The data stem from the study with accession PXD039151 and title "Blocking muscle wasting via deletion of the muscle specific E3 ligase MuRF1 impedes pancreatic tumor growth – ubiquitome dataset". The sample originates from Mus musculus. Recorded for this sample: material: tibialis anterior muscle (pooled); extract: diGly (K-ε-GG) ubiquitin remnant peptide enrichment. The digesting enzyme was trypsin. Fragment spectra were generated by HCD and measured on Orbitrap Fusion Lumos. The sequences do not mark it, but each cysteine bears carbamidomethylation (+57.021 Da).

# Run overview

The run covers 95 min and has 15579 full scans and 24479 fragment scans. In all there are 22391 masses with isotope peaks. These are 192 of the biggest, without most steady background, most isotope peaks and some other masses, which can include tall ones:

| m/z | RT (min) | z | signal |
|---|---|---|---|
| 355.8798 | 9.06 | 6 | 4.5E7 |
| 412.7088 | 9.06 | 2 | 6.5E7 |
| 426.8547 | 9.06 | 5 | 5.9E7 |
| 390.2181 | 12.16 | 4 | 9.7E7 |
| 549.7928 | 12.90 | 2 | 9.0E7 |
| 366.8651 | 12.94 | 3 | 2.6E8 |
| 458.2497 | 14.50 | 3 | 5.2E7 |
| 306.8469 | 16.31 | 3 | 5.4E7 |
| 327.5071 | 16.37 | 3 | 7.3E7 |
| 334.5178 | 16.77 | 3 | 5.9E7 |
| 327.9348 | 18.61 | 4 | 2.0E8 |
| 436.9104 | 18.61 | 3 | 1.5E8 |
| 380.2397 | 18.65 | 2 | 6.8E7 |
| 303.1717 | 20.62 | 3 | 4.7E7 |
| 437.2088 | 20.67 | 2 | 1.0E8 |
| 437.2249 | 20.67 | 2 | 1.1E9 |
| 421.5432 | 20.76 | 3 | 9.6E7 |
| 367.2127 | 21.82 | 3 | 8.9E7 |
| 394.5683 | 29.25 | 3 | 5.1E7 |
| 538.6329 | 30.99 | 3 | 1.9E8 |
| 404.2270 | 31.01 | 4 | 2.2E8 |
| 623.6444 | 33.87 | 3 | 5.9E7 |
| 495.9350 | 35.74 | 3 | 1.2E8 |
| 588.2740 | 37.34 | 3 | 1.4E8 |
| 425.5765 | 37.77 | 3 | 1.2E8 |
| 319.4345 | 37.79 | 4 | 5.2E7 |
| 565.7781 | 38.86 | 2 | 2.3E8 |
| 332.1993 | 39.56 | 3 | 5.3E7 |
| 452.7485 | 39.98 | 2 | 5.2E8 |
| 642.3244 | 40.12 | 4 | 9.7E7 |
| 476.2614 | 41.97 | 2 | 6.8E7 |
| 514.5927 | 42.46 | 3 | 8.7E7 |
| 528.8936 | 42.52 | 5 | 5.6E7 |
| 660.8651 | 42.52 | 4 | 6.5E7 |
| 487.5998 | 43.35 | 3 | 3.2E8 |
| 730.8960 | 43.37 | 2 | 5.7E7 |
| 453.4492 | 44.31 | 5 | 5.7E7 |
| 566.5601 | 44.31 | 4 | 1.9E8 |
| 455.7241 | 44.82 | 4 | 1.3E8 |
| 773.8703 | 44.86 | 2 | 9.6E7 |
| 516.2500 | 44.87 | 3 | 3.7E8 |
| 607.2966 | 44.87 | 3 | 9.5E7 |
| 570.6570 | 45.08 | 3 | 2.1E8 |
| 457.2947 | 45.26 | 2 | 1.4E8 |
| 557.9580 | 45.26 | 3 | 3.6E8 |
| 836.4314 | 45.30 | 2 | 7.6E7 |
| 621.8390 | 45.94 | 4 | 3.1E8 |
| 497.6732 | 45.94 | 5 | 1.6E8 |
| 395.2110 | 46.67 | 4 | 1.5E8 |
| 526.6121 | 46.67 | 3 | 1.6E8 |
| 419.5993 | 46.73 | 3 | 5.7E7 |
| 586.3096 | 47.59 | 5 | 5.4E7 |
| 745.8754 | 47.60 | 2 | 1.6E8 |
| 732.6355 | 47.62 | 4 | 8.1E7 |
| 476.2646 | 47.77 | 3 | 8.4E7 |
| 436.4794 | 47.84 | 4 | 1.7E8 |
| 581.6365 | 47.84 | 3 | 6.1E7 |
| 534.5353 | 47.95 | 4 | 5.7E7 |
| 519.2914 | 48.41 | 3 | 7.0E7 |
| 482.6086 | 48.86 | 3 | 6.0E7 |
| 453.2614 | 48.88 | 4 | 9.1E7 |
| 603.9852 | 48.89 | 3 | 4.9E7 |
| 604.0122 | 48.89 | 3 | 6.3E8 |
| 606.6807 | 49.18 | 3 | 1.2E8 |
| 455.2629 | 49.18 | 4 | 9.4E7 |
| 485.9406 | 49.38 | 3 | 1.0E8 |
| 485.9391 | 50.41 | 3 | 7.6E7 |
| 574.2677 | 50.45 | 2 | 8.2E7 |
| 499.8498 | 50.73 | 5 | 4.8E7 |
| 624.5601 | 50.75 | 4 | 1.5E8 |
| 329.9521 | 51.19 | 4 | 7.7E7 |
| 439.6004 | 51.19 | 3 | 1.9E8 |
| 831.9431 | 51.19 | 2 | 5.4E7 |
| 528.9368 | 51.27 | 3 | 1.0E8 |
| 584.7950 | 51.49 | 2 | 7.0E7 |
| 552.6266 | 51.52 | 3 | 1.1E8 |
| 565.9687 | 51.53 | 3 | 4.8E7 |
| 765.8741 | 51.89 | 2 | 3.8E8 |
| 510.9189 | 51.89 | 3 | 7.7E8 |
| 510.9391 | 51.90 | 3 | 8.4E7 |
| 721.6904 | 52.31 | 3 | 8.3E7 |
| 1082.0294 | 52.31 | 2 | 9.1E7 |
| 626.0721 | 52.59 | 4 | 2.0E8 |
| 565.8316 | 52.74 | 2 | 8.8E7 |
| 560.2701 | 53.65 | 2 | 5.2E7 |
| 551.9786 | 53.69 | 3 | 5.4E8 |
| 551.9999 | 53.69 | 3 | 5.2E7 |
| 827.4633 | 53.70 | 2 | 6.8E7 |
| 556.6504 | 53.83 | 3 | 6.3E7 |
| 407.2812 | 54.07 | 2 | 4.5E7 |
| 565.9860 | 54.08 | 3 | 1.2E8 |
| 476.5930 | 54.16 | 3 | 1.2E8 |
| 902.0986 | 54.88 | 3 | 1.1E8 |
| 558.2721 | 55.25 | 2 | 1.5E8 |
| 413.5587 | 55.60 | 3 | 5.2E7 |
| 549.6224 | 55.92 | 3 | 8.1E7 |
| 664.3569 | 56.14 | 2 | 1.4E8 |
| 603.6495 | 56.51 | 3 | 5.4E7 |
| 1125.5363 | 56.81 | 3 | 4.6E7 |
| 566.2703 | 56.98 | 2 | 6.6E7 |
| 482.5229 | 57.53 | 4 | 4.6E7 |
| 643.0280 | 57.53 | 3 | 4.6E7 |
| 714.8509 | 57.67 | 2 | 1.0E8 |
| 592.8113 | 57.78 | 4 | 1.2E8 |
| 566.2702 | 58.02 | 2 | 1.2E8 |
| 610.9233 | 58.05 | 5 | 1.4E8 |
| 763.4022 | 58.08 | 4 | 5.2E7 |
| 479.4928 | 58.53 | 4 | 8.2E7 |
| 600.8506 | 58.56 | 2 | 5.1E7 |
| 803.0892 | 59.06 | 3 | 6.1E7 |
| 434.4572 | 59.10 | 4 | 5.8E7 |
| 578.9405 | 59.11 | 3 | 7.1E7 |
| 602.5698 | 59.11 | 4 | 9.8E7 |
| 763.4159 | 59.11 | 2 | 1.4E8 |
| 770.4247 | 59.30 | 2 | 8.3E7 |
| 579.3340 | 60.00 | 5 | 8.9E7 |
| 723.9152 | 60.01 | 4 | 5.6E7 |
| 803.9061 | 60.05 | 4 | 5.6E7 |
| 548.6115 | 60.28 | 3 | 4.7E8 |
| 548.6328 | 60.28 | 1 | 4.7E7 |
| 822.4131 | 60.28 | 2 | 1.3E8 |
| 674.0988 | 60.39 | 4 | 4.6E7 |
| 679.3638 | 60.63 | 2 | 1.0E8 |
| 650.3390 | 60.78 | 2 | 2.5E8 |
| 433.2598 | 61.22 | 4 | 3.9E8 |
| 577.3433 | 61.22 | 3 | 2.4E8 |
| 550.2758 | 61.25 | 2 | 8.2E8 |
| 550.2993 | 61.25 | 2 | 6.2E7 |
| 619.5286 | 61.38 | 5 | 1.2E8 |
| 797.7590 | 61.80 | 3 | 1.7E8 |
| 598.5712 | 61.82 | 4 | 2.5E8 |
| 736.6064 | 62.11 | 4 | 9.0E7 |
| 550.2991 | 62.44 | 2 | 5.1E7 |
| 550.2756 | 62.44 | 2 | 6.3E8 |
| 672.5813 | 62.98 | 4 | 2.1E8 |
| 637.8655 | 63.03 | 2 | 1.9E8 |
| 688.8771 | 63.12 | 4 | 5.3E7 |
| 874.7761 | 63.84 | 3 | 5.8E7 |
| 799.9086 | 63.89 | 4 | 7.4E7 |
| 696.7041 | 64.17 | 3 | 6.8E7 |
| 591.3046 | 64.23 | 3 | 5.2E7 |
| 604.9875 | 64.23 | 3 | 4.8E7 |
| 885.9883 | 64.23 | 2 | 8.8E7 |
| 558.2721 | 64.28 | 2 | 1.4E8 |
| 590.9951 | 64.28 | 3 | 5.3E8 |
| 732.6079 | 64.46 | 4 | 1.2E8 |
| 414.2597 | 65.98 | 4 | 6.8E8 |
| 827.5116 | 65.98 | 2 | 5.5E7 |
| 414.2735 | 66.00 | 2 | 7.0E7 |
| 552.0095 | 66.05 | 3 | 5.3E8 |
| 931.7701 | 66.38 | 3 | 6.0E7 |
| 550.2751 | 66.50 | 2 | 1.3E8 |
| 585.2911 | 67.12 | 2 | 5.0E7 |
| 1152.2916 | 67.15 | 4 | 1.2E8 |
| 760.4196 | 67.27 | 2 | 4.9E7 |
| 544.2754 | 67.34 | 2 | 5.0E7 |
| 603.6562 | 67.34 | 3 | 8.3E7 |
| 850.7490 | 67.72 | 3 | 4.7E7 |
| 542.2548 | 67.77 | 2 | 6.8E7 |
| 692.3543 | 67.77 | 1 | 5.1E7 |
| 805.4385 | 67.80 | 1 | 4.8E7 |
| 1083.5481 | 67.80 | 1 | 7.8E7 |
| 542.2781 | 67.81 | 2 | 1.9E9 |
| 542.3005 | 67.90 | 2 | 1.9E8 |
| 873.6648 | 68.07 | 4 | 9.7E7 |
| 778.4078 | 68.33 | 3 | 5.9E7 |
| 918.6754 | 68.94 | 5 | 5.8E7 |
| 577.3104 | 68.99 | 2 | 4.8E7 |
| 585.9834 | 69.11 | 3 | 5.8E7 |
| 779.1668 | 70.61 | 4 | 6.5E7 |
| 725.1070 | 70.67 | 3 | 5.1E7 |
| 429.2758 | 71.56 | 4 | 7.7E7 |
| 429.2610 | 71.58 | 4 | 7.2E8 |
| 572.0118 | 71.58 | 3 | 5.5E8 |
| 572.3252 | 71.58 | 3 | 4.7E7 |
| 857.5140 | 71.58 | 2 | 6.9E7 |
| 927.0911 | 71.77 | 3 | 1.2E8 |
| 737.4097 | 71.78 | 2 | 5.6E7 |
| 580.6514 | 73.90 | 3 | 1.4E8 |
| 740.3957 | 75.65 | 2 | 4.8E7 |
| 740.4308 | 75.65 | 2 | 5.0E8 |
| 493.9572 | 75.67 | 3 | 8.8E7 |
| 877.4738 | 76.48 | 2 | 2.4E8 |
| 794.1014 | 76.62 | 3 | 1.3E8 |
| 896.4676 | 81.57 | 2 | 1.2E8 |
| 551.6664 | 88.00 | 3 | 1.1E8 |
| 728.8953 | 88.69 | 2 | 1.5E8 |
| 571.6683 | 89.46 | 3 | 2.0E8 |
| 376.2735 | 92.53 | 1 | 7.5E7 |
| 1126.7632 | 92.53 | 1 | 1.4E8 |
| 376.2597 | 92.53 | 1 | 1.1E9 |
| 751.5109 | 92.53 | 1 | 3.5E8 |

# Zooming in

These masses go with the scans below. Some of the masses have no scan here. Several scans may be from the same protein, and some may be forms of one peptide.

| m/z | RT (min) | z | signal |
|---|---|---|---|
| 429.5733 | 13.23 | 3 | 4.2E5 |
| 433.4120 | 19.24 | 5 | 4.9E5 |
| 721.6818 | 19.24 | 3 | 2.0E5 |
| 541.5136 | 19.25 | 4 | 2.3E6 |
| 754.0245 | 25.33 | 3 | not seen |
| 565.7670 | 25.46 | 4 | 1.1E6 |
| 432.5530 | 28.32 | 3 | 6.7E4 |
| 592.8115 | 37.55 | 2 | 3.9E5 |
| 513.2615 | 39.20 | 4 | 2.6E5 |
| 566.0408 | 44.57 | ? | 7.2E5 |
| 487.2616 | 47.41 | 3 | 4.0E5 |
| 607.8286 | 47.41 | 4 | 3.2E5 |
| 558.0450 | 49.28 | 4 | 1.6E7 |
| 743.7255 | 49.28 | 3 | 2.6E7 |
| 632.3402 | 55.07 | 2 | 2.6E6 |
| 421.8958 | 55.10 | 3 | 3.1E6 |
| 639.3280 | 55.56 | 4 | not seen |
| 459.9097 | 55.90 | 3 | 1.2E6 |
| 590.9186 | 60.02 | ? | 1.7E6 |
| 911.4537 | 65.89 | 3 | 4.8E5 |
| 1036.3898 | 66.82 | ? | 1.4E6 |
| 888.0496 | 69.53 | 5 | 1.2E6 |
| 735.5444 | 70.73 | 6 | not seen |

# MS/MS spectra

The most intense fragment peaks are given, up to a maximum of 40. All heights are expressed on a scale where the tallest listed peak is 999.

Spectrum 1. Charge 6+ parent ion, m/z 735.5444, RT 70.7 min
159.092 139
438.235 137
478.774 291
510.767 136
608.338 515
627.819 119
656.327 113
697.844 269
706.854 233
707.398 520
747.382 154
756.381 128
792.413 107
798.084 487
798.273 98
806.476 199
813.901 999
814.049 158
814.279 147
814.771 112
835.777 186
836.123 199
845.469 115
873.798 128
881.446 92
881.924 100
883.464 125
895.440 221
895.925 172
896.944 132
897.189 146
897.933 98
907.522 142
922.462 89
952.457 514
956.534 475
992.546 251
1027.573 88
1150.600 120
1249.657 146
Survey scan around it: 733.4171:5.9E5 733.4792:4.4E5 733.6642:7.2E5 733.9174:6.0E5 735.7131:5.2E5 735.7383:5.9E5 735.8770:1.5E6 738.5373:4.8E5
ID: VEAHFSLVHYAGTVDYNIAGW(kyn)LDKNKDPLNETVVGLYQK (0.30)
From: Myosin-1 (Myh1, Q5SX40), if the peptide is right
Ions assigned: 159.092 -> immonium W, 438.235 -> y3, 510.767 -> b9²⁺, 608.338 -> y5, 627.819 -> b11²⁺, 656.327 -> b12²⁺, 697.844 -> b13-H2O²⁺, 706.854 -> b13²⁺, 707.398 -> y6, 747.382 -> b14-H2O²⁺, 756.381 -> b14²⁺, 798.084 -> y21³⁺, 806.476 -> y7, 813.901 -> b15²⁺, 835.777 -> y22³⁺, 873.798 -> y23³⁺, 883.464 -> b8, 895.440 -> b16²⁺, 907.522 -> y8, 952.457 -> b17²⁺, 1150.600 -> y10

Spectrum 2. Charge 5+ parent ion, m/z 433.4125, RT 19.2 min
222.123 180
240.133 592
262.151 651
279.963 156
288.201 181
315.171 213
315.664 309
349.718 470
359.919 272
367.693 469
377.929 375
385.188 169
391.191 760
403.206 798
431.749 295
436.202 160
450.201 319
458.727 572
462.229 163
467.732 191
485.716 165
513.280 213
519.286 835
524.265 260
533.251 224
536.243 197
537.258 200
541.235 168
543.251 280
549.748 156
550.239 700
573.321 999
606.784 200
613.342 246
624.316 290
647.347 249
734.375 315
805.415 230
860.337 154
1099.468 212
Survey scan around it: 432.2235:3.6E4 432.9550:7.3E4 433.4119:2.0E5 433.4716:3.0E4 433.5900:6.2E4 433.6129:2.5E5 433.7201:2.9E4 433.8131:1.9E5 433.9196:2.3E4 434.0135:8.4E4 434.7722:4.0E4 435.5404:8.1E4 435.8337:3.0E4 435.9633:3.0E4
ID: QKYEETHAELEASQKESR (0.99)
From: Myosin-1 (Myh1, Q5SX40)
Ions assigned: 240.133 -> b2-NH3, 262.151 -> y2, 315.171 -> y5-H2O²⁺, 315.664 -> y5-NH3²⁺, 367.693 -> y6²⁺, 391.191 -> y3, 403.206 -> y7²⁺, 450.201 -> b7-NH3²⁺, 458.727 -> y8-H2O²⁺, 462.229 -> y12³⁺, 467.732 -> y8²⁺, 485.716 -> b8-NH3²⁺, 519.286 -> y4, 524.265 -> y9²⁺, 549.748 -> b9-H2O²⁺, 550.239 -> b9-NH3²⁺, 606.784 -> b10-NH3²⁺, 624.316 -> y11²⁺, 647.347 -> y5, 734.375 -> y6, 805.415 -> y7, 1099.468 -> b9-NH3

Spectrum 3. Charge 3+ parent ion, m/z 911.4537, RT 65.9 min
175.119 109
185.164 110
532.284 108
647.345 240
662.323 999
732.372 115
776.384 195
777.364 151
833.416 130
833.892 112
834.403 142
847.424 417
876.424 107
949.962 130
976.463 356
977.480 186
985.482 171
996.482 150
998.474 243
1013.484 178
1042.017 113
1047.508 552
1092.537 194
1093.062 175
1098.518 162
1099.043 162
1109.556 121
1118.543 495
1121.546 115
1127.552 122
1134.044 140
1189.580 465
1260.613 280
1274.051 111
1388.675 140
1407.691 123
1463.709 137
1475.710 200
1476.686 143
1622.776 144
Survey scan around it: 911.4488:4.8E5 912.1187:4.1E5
ID: SSMK(gg)TLAYLFSGAAAAAEAESGGGGGKK with an M+1 precursor (0.99)
From: Myosin-1 (Myh1, Q5SX40)
Ions assigned: 647.345 -> y8, 776.384 -> y9, 833.416 -> b7, 834.403 -> b16-NH3²⁺, 847.424 -> y10, 949.962 -> y21²⁺, 976.463 -> y11, 985.482 -> y22²⁺, 996.482 -> b8, 1042.017 -> y23²⁺, 1047.508 -> y12, 1092.537 -> y24²⁺, 1109.556 -> b9, 1118.543 -> y13, 1189.580 -> y14, 1260.613 -> y15, 1388.675 -> y17, 1475.710 -> y18, 1622.776 -> y19

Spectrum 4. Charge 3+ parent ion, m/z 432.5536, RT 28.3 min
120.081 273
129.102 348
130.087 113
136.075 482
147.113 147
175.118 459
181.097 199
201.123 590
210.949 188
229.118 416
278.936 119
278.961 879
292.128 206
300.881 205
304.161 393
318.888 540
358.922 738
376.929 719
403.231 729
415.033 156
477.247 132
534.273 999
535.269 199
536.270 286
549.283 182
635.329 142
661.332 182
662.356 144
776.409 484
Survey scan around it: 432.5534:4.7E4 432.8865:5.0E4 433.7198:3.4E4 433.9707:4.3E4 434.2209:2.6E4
ID: VEYQK(gg)MVER (0.99)
From: Myosin-1 (Myh1, Q5SX40) (or a close relative)
Ions assigned: 136.075 -> immonium Y, 175.118 -> y1, 201.123 -> a2, 229.118 -> b2, 292.128 -> int YQ, 304.161 -> y2, 403.231 -> y3, 534.273 -> y4, 776.409 -> y5

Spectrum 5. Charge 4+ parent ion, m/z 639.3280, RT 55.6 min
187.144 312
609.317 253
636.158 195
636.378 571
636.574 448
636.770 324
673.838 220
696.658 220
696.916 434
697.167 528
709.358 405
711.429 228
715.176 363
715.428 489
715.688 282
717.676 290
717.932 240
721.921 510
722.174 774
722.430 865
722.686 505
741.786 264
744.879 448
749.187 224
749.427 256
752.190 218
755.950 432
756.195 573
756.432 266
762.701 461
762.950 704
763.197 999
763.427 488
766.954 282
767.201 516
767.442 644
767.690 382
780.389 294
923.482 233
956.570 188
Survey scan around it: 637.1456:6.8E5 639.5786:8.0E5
ID: TLAYLFSGAAAAAEAESGGGGGK(gg)KGAK (0.25) or TLAYLFSGAAAAAEAESGGGGGKK(gg)GAK (0.20) or TLAYLFSGAAAAAEAESGGGGGKKGAK(gg) (0.15)
The peaks do not settle the modification site.
From: Myosin-1 (Myh1, Q5SX40), if the peptide is right
Ions assigned (best match): 187.144 -> a2, 609.317 -> y13²⁺, 673.838 -> y14²⁺, 709.358 -> y15²⁺, 744.879 -> y16²⁺, 780.389 -> y17²⁺

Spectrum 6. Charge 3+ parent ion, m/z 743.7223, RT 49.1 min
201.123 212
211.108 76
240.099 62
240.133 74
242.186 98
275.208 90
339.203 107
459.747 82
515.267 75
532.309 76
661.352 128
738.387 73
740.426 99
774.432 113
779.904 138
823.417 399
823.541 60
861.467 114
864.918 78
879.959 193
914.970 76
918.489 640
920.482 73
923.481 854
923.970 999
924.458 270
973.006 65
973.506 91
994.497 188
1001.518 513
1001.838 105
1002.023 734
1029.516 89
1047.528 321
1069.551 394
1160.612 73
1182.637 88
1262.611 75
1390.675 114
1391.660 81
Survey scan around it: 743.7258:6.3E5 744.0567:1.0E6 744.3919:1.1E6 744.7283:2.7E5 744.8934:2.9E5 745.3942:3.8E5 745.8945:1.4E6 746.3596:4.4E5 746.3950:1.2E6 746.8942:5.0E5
ID: IKLEQQVDDLEGSLEQEKK (0.99)
From: Myosin-1 (Myh1, Q5SX40) (or a close relative)
Ions assigned: 242.186 -> b2, 275.208 -> y2, 459.747 -> y8²⁺, 515.267 -> y9-H2O²⁺, 532.309 -> y4, 661.352 -> y5, 740.426 -> b6, 774.432 -> y6, 861.467 -> y7, 864.918 -> y15-NH3²⁺, 918.489 -> y8, 994.497 -> y17²⁺, 1029.516 -> y9-H2O, 1047.528 -> y9, 1069.551 -> b9, 1160.612 -> y10, 1182.637 -> b10, 1390.675 -> y12

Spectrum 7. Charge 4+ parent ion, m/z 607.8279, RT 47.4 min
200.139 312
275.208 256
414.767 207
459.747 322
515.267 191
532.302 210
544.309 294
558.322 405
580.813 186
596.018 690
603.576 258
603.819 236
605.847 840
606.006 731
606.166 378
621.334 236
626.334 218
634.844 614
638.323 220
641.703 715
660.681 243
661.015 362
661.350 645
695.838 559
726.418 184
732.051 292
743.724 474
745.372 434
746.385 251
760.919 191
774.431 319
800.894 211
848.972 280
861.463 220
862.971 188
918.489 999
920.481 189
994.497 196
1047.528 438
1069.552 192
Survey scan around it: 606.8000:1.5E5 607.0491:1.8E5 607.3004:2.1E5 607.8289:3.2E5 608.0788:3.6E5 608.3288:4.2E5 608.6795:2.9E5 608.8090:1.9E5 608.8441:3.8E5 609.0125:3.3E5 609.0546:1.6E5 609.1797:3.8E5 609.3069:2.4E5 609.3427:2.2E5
Compared with scan 6, the neutral mass is about 199.14 Da heavier. Shared peaks include scan 6's y4, y5, y6, y7, y8, y8²⁺, y9 and y17²⁺.
ID: AKIKLEQQVDDLEGSLEQEKK (0.99)
From: Myosin-1 (Myh1, Q5SX40) (or a close relative)
Ions assigned: 200.139 -> b2, 275.208 -> y2, 459.747 -> y8²⁺, 515.267 -> y9-H2O²⁺, 532.302 -> y4, 580.813 -> y10²⁺, 603.576 -> precursor-NH3⁴⁺, 626.334 -> b11-NH3²⁺, 634.844 -> b11²⁺, 638.323 -> y11²⁺, 661.350 -> y5, 695.838 -> y12²⁺, 743.724 -> y19³⁺, 745.372 -> y13²⁺, 774.431 -> y6, 800.894 -> y14-NH3²⁺, 861.463 -> y7, 918.489 -> y8, 994.497 -> y17²⁺, 1047.528 -> y9

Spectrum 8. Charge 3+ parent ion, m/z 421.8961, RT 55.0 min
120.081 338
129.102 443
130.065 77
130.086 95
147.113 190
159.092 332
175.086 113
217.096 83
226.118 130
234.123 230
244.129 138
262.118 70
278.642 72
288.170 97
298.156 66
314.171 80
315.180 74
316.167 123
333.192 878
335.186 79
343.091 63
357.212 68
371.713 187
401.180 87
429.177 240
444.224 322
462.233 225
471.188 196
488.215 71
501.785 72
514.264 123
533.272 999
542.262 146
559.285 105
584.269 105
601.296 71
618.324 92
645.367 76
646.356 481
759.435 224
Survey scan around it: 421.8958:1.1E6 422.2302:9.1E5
ID: NFDKILAEWK (0.99)
From: Myosin-1 (Myh1, Q5SX40) (or a close relative)
Ions assigned: 120.081 -> immonium F, 129.102 -> y1-H2O, 130.086 -> y1-NH3, 147.113 -> y1, 159.092 -> immonium W, 234.123 -> a2, 244.129 -> int DK, 262.118 -> b2, 314.171 -> int LAE, 315.180 -> y2-H2O, 316.167 -> y2-NH3, 333.192 -> y2, 357.212 -> int DKI, 371.713 -> y6-NH3²⁺, 444.224 -> y3-H2O, 462.233 -> y3, 488.215 -> b4-NH3, 501.785 -> y8²⁺, 533.272 -> y4, 559.285 -> b9²⁺, 601.296 -> b5-NH3, 618.324 -> b5, 646.356 -> y5, 759.435 -> y6

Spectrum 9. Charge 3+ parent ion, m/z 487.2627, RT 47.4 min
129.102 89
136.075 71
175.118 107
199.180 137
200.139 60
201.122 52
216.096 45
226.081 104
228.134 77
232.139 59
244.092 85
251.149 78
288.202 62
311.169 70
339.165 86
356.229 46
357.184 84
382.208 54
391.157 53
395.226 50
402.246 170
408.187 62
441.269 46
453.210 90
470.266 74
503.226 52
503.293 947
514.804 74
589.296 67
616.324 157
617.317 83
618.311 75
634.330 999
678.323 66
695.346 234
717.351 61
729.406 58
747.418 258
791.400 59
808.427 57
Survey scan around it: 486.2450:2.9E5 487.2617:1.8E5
ID: ENLNK(gg)LMTNLR (0.99)
From: Myosin-1 (Myh1, Q5SX40) (or a close relative)
Ions assigned: 175.118 -> y1, 200.139 -> int NL-CO, 216.096 -> a2, 226.081 -> b2-H2O, 228.134 -> int NL, 244.092 -> b2, 288.202 -> y2, 339.165 -> b3-H2O, 356.229 -> int K(gg)L, 402.246 -> y3, 453.210 -> b4-H2O, 503.293 -> y4, 616.324 -> y5-H2O, 634.330 -> y5, 695.346 -> b5-H2O, 729.406 -> y6-H2O, 747.418 -> y6, 808.427 -> b6-H2O

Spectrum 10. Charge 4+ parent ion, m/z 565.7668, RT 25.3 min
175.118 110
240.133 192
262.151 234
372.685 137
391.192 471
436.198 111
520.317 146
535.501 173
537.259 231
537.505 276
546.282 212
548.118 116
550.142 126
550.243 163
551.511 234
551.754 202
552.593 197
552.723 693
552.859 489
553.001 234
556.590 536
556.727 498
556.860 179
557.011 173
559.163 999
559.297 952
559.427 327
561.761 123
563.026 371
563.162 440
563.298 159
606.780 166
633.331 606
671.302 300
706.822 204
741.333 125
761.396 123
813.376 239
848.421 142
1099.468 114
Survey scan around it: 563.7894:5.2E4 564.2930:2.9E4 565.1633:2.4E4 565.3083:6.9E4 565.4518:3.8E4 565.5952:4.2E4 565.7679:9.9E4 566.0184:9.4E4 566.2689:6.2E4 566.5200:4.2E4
ID: (pyro)-QKYEETHAELEASQK(gg)ESR (0.99)
From: Myosin-1 (Myh1, Q5SX40)
Ions assigned: 175.118 -> y1, 240.133 -> b2, 262.151 -> y2, 372.685 -> y5-NH3²⁺, 391.192 -> y3, 550.243 -> b9²⁺, 606.780 -> b10²⁺, 633.331 -> y4, 671.302 -> b11²⁺, 706.822 -> b12²⁺, 741.333 -> b13-H2O²⁺, 761.396 -> y5, 848.421 -> y6, 1099.468 -> b9

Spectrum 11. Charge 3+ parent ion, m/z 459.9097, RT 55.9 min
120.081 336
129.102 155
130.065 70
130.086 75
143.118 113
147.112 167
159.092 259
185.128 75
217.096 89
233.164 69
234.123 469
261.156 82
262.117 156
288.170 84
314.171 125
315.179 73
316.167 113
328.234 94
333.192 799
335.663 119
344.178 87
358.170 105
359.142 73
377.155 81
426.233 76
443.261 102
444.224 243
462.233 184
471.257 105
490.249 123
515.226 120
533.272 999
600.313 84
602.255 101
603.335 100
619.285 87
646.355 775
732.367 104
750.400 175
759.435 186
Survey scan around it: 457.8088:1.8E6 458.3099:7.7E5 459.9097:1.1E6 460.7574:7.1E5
Against scan 8, this peptide measures about 114.04 Da heavier. The peaks in common include scan 8's b2, y1, y2, y3, y4, y5 and y6. Shifted by that mass: that scan's b5 to 732.367.
ID: NFDK(gg)ILAEWK (0.99)
From: Myosin-1 (Myh1, Q5SX40) (or a close relative)
Ions assigned: 120.081 -> immonium F, 129.102 -> y1-H2O, 130.086 -> y1-NH3, 147.112 -> y1, 159.092 -> immonium W, 185.128 -> int LA, 234.123 -> a2, 262.117 -> b2, 314.171 -> int LAE, 315.179 -> y2-H2O, 316.167 -> y2-NH3, 333.192 -> y2, 358.170 -> b5-NH3²⁺, 444.224 -> y3-H2O, 462.233 -> y3, 471.257 -> int DK(gg)I, 533.272 -> y4, 602.255 -> b4-NH3, 619.285 -> b4, 646.355 -> y5, 732.367 -> b5, 759.435 -> y6

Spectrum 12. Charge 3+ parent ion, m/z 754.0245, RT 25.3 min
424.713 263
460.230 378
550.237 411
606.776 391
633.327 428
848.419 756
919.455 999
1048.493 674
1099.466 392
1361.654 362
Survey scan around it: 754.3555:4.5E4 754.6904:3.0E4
Same neutral mass as scan 10, in a different charge state and at about the same time. The peaks in common include scan 10's b9, b9²⁺, b10²⁺, y4 and y6.
ID: (pyro)-QKYEETHAELEASQK(gg)ESR (0.90)
From: Myosin-1 (Myh1, Q5SX40)
Ions assigned: 424.713 -> y6²⁺, 460.230 -> y7²⁺, 550.237 -> b9²⁺, 606.776 -> b10²⁺, 633.327 -> y4, 848.419 -> y6, 919.455 -> y7, 1048.493 -> y8, 1099.466 -> b9, 1361.654 -> y11

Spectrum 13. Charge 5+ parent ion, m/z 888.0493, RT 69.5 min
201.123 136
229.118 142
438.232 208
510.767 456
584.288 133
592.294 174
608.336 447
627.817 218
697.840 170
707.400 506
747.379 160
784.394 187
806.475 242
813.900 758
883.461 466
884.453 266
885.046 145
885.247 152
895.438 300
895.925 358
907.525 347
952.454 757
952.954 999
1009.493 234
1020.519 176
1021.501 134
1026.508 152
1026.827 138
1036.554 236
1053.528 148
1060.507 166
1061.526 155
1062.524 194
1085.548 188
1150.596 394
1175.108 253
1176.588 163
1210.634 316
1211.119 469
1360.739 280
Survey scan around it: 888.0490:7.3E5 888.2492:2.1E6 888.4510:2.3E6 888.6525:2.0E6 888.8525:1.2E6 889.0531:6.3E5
ID: VEAHFSLVHYAGTVDYNIAGW(diox)LDKNKDPLNETVVGLYQK (0.75)
From: Myosin-1 (Myh1, Q5SX40), if the peptide is right
Ions assigned: 201.123 -> a2, 229.118 -> b2, 438.232 -> y3, 510.767 -> b9²⁺, 584.288 -> b5, 592.294 -> b10²⁺, 608.336 -> y5, 627.817 -> b11²⁺, 697.840 -> b13-H2O²⁺, 707.400 -> y6, 747.379 -> b14-H2O²⁺, 784.394 -> b7, 806.475 -> y7, 813.900 -> b15²⁺, 883.461 -> b8, 884.453 -> precursor-H2O⁵⁺, 895.438 -> b16²⁺, 907.525 -> y8, 952.454 -> b17²⁺, 952.954 -> b17²⁺+i, 1020.519 -> b9, 1036.554 -> y9, 1061.526 -> y28³⁺, 1150.596 -> y10, 1175.108 -> y20²⁺, 1210.634 -> y21²⁺, 1360.739 -> y12

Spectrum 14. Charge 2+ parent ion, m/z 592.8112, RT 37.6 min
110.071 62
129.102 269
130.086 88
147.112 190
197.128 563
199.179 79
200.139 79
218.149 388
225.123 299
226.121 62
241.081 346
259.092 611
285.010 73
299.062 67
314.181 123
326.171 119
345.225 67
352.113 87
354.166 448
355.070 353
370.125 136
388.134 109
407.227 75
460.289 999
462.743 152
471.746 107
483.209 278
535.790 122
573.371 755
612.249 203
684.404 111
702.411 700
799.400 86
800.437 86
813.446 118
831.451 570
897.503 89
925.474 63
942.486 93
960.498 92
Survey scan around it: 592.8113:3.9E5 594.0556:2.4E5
ID: (pyro)-QLEEEIK(gg)AK (0.99)
From: Myosin-1 (Myh1, Q5SX40)
Ions assigned: 129.102 -> y1-H2O, 130.086 -> y1-NH3, 147.112 -> y1, 197.128 -> a2, 200.139 -> y2-H2O, 218.149 -> y2, 225.123 -> b2, 241.081 -> int EE-H2O, 259.092 -> int EE, 314.181 -> int K(gg)A, 326.171 -> a3, 354.166 -> b3, 370.125 -> int EEE-H2O, 388.134 -> int EEE, 407.227 -> y6-H2O²⁺, 460.289 -> y3, 471.746 -> y7-H2O²⁺, 483.209 -> b4, 573.371 -> y4, 612.249 -> b5, 684.404 -> y5-H2O, 702.411 -> y5, 813.446 -> y6-H2O, 831.451 -> y6, 942.486 -> y7-H2O, 960.498 -> y7

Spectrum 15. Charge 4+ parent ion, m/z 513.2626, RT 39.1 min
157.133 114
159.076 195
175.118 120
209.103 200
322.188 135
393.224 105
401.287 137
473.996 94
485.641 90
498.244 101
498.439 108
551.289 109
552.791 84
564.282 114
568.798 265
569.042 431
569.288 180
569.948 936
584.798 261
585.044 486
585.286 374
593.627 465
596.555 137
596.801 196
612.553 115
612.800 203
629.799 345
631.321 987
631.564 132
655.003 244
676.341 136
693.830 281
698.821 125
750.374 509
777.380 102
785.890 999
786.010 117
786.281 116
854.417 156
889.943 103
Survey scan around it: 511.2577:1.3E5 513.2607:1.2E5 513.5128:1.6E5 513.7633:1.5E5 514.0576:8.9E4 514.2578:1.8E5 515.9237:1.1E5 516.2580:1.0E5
ID: SALAHALQSSRHDCDLLR (0.99)
From: Myosin-1 (Myh1, Q5SX40)
Ions assigned: 159.076 -> b2, 175.118 -> y1, 209.103 -> int AH, 322.188 -> int LAH, 393.224 -> int ALAH, 401.287 -> y3, 551.289 -> b6, 552.791 -> b11-H2O²⁺, 569.948 -> y14³⁺, 593.627 -> y15³⁺, 629.799 -> y10²⁺, 631.321 -> y16³⁺, 655.003 -> y17³⁺, 676.341 -> y5, 693.830 -> y11²⁺, 750.374 -> y12²⁺, 777.380 -> y13-NH3²⁺, 785.890 -> y13²⁺, 854.417 -> y14²⁺, 889.943 -> y15²⁺

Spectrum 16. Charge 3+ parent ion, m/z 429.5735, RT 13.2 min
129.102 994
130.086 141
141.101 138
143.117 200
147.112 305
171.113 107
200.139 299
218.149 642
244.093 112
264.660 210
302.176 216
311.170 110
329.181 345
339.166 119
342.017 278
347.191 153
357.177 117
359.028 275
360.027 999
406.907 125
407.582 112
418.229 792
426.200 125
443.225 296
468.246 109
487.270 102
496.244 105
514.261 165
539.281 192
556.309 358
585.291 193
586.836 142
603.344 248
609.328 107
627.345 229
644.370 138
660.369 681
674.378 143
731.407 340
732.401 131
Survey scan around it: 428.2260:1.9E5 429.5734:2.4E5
ID: AKENLAK(gg)AEAK (0.99)
From: Myosin-1 (Myh1, Q5SX40)
Ions assigned: 129.102 -> y1-H2O, 130.086 -> y1-NH3, 147.112 -> y1, 200.139 -> b2, 218.149 -> y2, 244.093 -> int EN, 311.170 -> b3-H2O, 329.181 -> b3, 339.166 -> int ENL-H2O, 347.191 -> y3, 357.177 -> int ENL, 418.229 -> y4, 426.200 -> b4-NH3, 443.225 -> b4, 514.261 -> int AK(gg)AE, 539.281 -> b5-NH3, 556.309 -> b5, 609.328 -> b6-H2O, 627.345 -> b6, 660.369 -> y5, 731.407 -> y6

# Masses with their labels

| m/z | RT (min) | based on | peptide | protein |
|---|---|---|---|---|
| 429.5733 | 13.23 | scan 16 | AKENLAK(gg)AEAK | Myh1 |
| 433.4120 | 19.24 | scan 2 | QKYEETHAELEASQKESR | Myh1 |
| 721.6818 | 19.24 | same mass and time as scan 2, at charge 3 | QKYEETHAELEASQKESR | Myh1 |
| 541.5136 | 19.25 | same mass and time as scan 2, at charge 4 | QKYEETHAELEASQKESR | Myh1 |
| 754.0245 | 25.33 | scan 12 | (pyro)-QKYEETHAELEASQK(gg)ESR | Myh1 |
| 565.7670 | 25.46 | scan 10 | (pyro)-QKYEETHAELEASQK(gg)ESR | Myh1 |
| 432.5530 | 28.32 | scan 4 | VEYQK(gg)MVER | Myh1 (or a close relative) |
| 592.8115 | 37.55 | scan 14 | (pyro)-QLEEEIK(gg)AK | Myh1 |
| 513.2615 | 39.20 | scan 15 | SALAHALQSSRHDCDLLR | Myh1 |
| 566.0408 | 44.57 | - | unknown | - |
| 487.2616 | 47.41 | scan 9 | ENLNK(gg)LMTNLR | Myh1 (or a close relative) |
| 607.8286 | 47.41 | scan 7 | AKIKLEQQVDDLEGSLEQEKK | Myh1 (or a close relative) |
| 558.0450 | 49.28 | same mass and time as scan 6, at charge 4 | IKLEQQVDDLEGSLEQEKK | Myh1 (or a close relative) |
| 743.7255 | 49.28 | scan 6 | IKLEQQVDDLEGSLEQEKK | Myh1 (or a close relative) |
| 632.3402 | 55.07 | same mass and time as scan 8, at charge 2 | NFDKILAEWK | Myh1 (or a close relative) |
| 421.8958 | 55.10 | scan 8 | NFDKILAEWK | Myh1 (or a close relative) |
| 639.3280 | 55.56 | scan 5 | TLAYLFSGAAAAAEAESGGGGGK(gg)KGAK (only a guess) | Myh1, if the peptide is right |
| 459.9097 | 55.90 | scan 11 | NFDK(gg)ILAEWK | Myh1 (or a close relative) |
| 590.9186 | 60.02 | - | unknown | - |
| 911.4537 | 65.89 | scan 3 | SSMK(gg)TLAYLFSGAAAAAEAESGGGGGKK with an M+1 precursor | Myh1 |
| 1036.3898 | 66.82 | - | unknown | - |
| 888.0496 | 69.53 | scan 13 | VEAHFSLVHYAGTVDYNIAGW(diox)LDKNKDPLNETVVGLYQK (uncertain) | Myh1, if the peptide is right |
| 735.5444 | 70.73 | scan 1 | VEAHFSLVHYAGTVDYNIAGW(kyn)LDKNKDPLNETVVGLYQK (only a guess) | Myh1, if the peptide is right |

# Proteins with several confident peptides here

- Scans 2, 3, 4, 6, 7, 8, 9, 10, 11, 12, 14, 15 and 16: 10 peptides of Myosin-1 (Myh1, Q5SX40). These scans cover residues 615-642, 660-670, 806-814, 866-876, 1030-1050, 1325-1351 and 1455-1482 of its 1942 residues. 5 of the peptides could also come from a close relative. Scans 1, 5 and 13 may belong here too.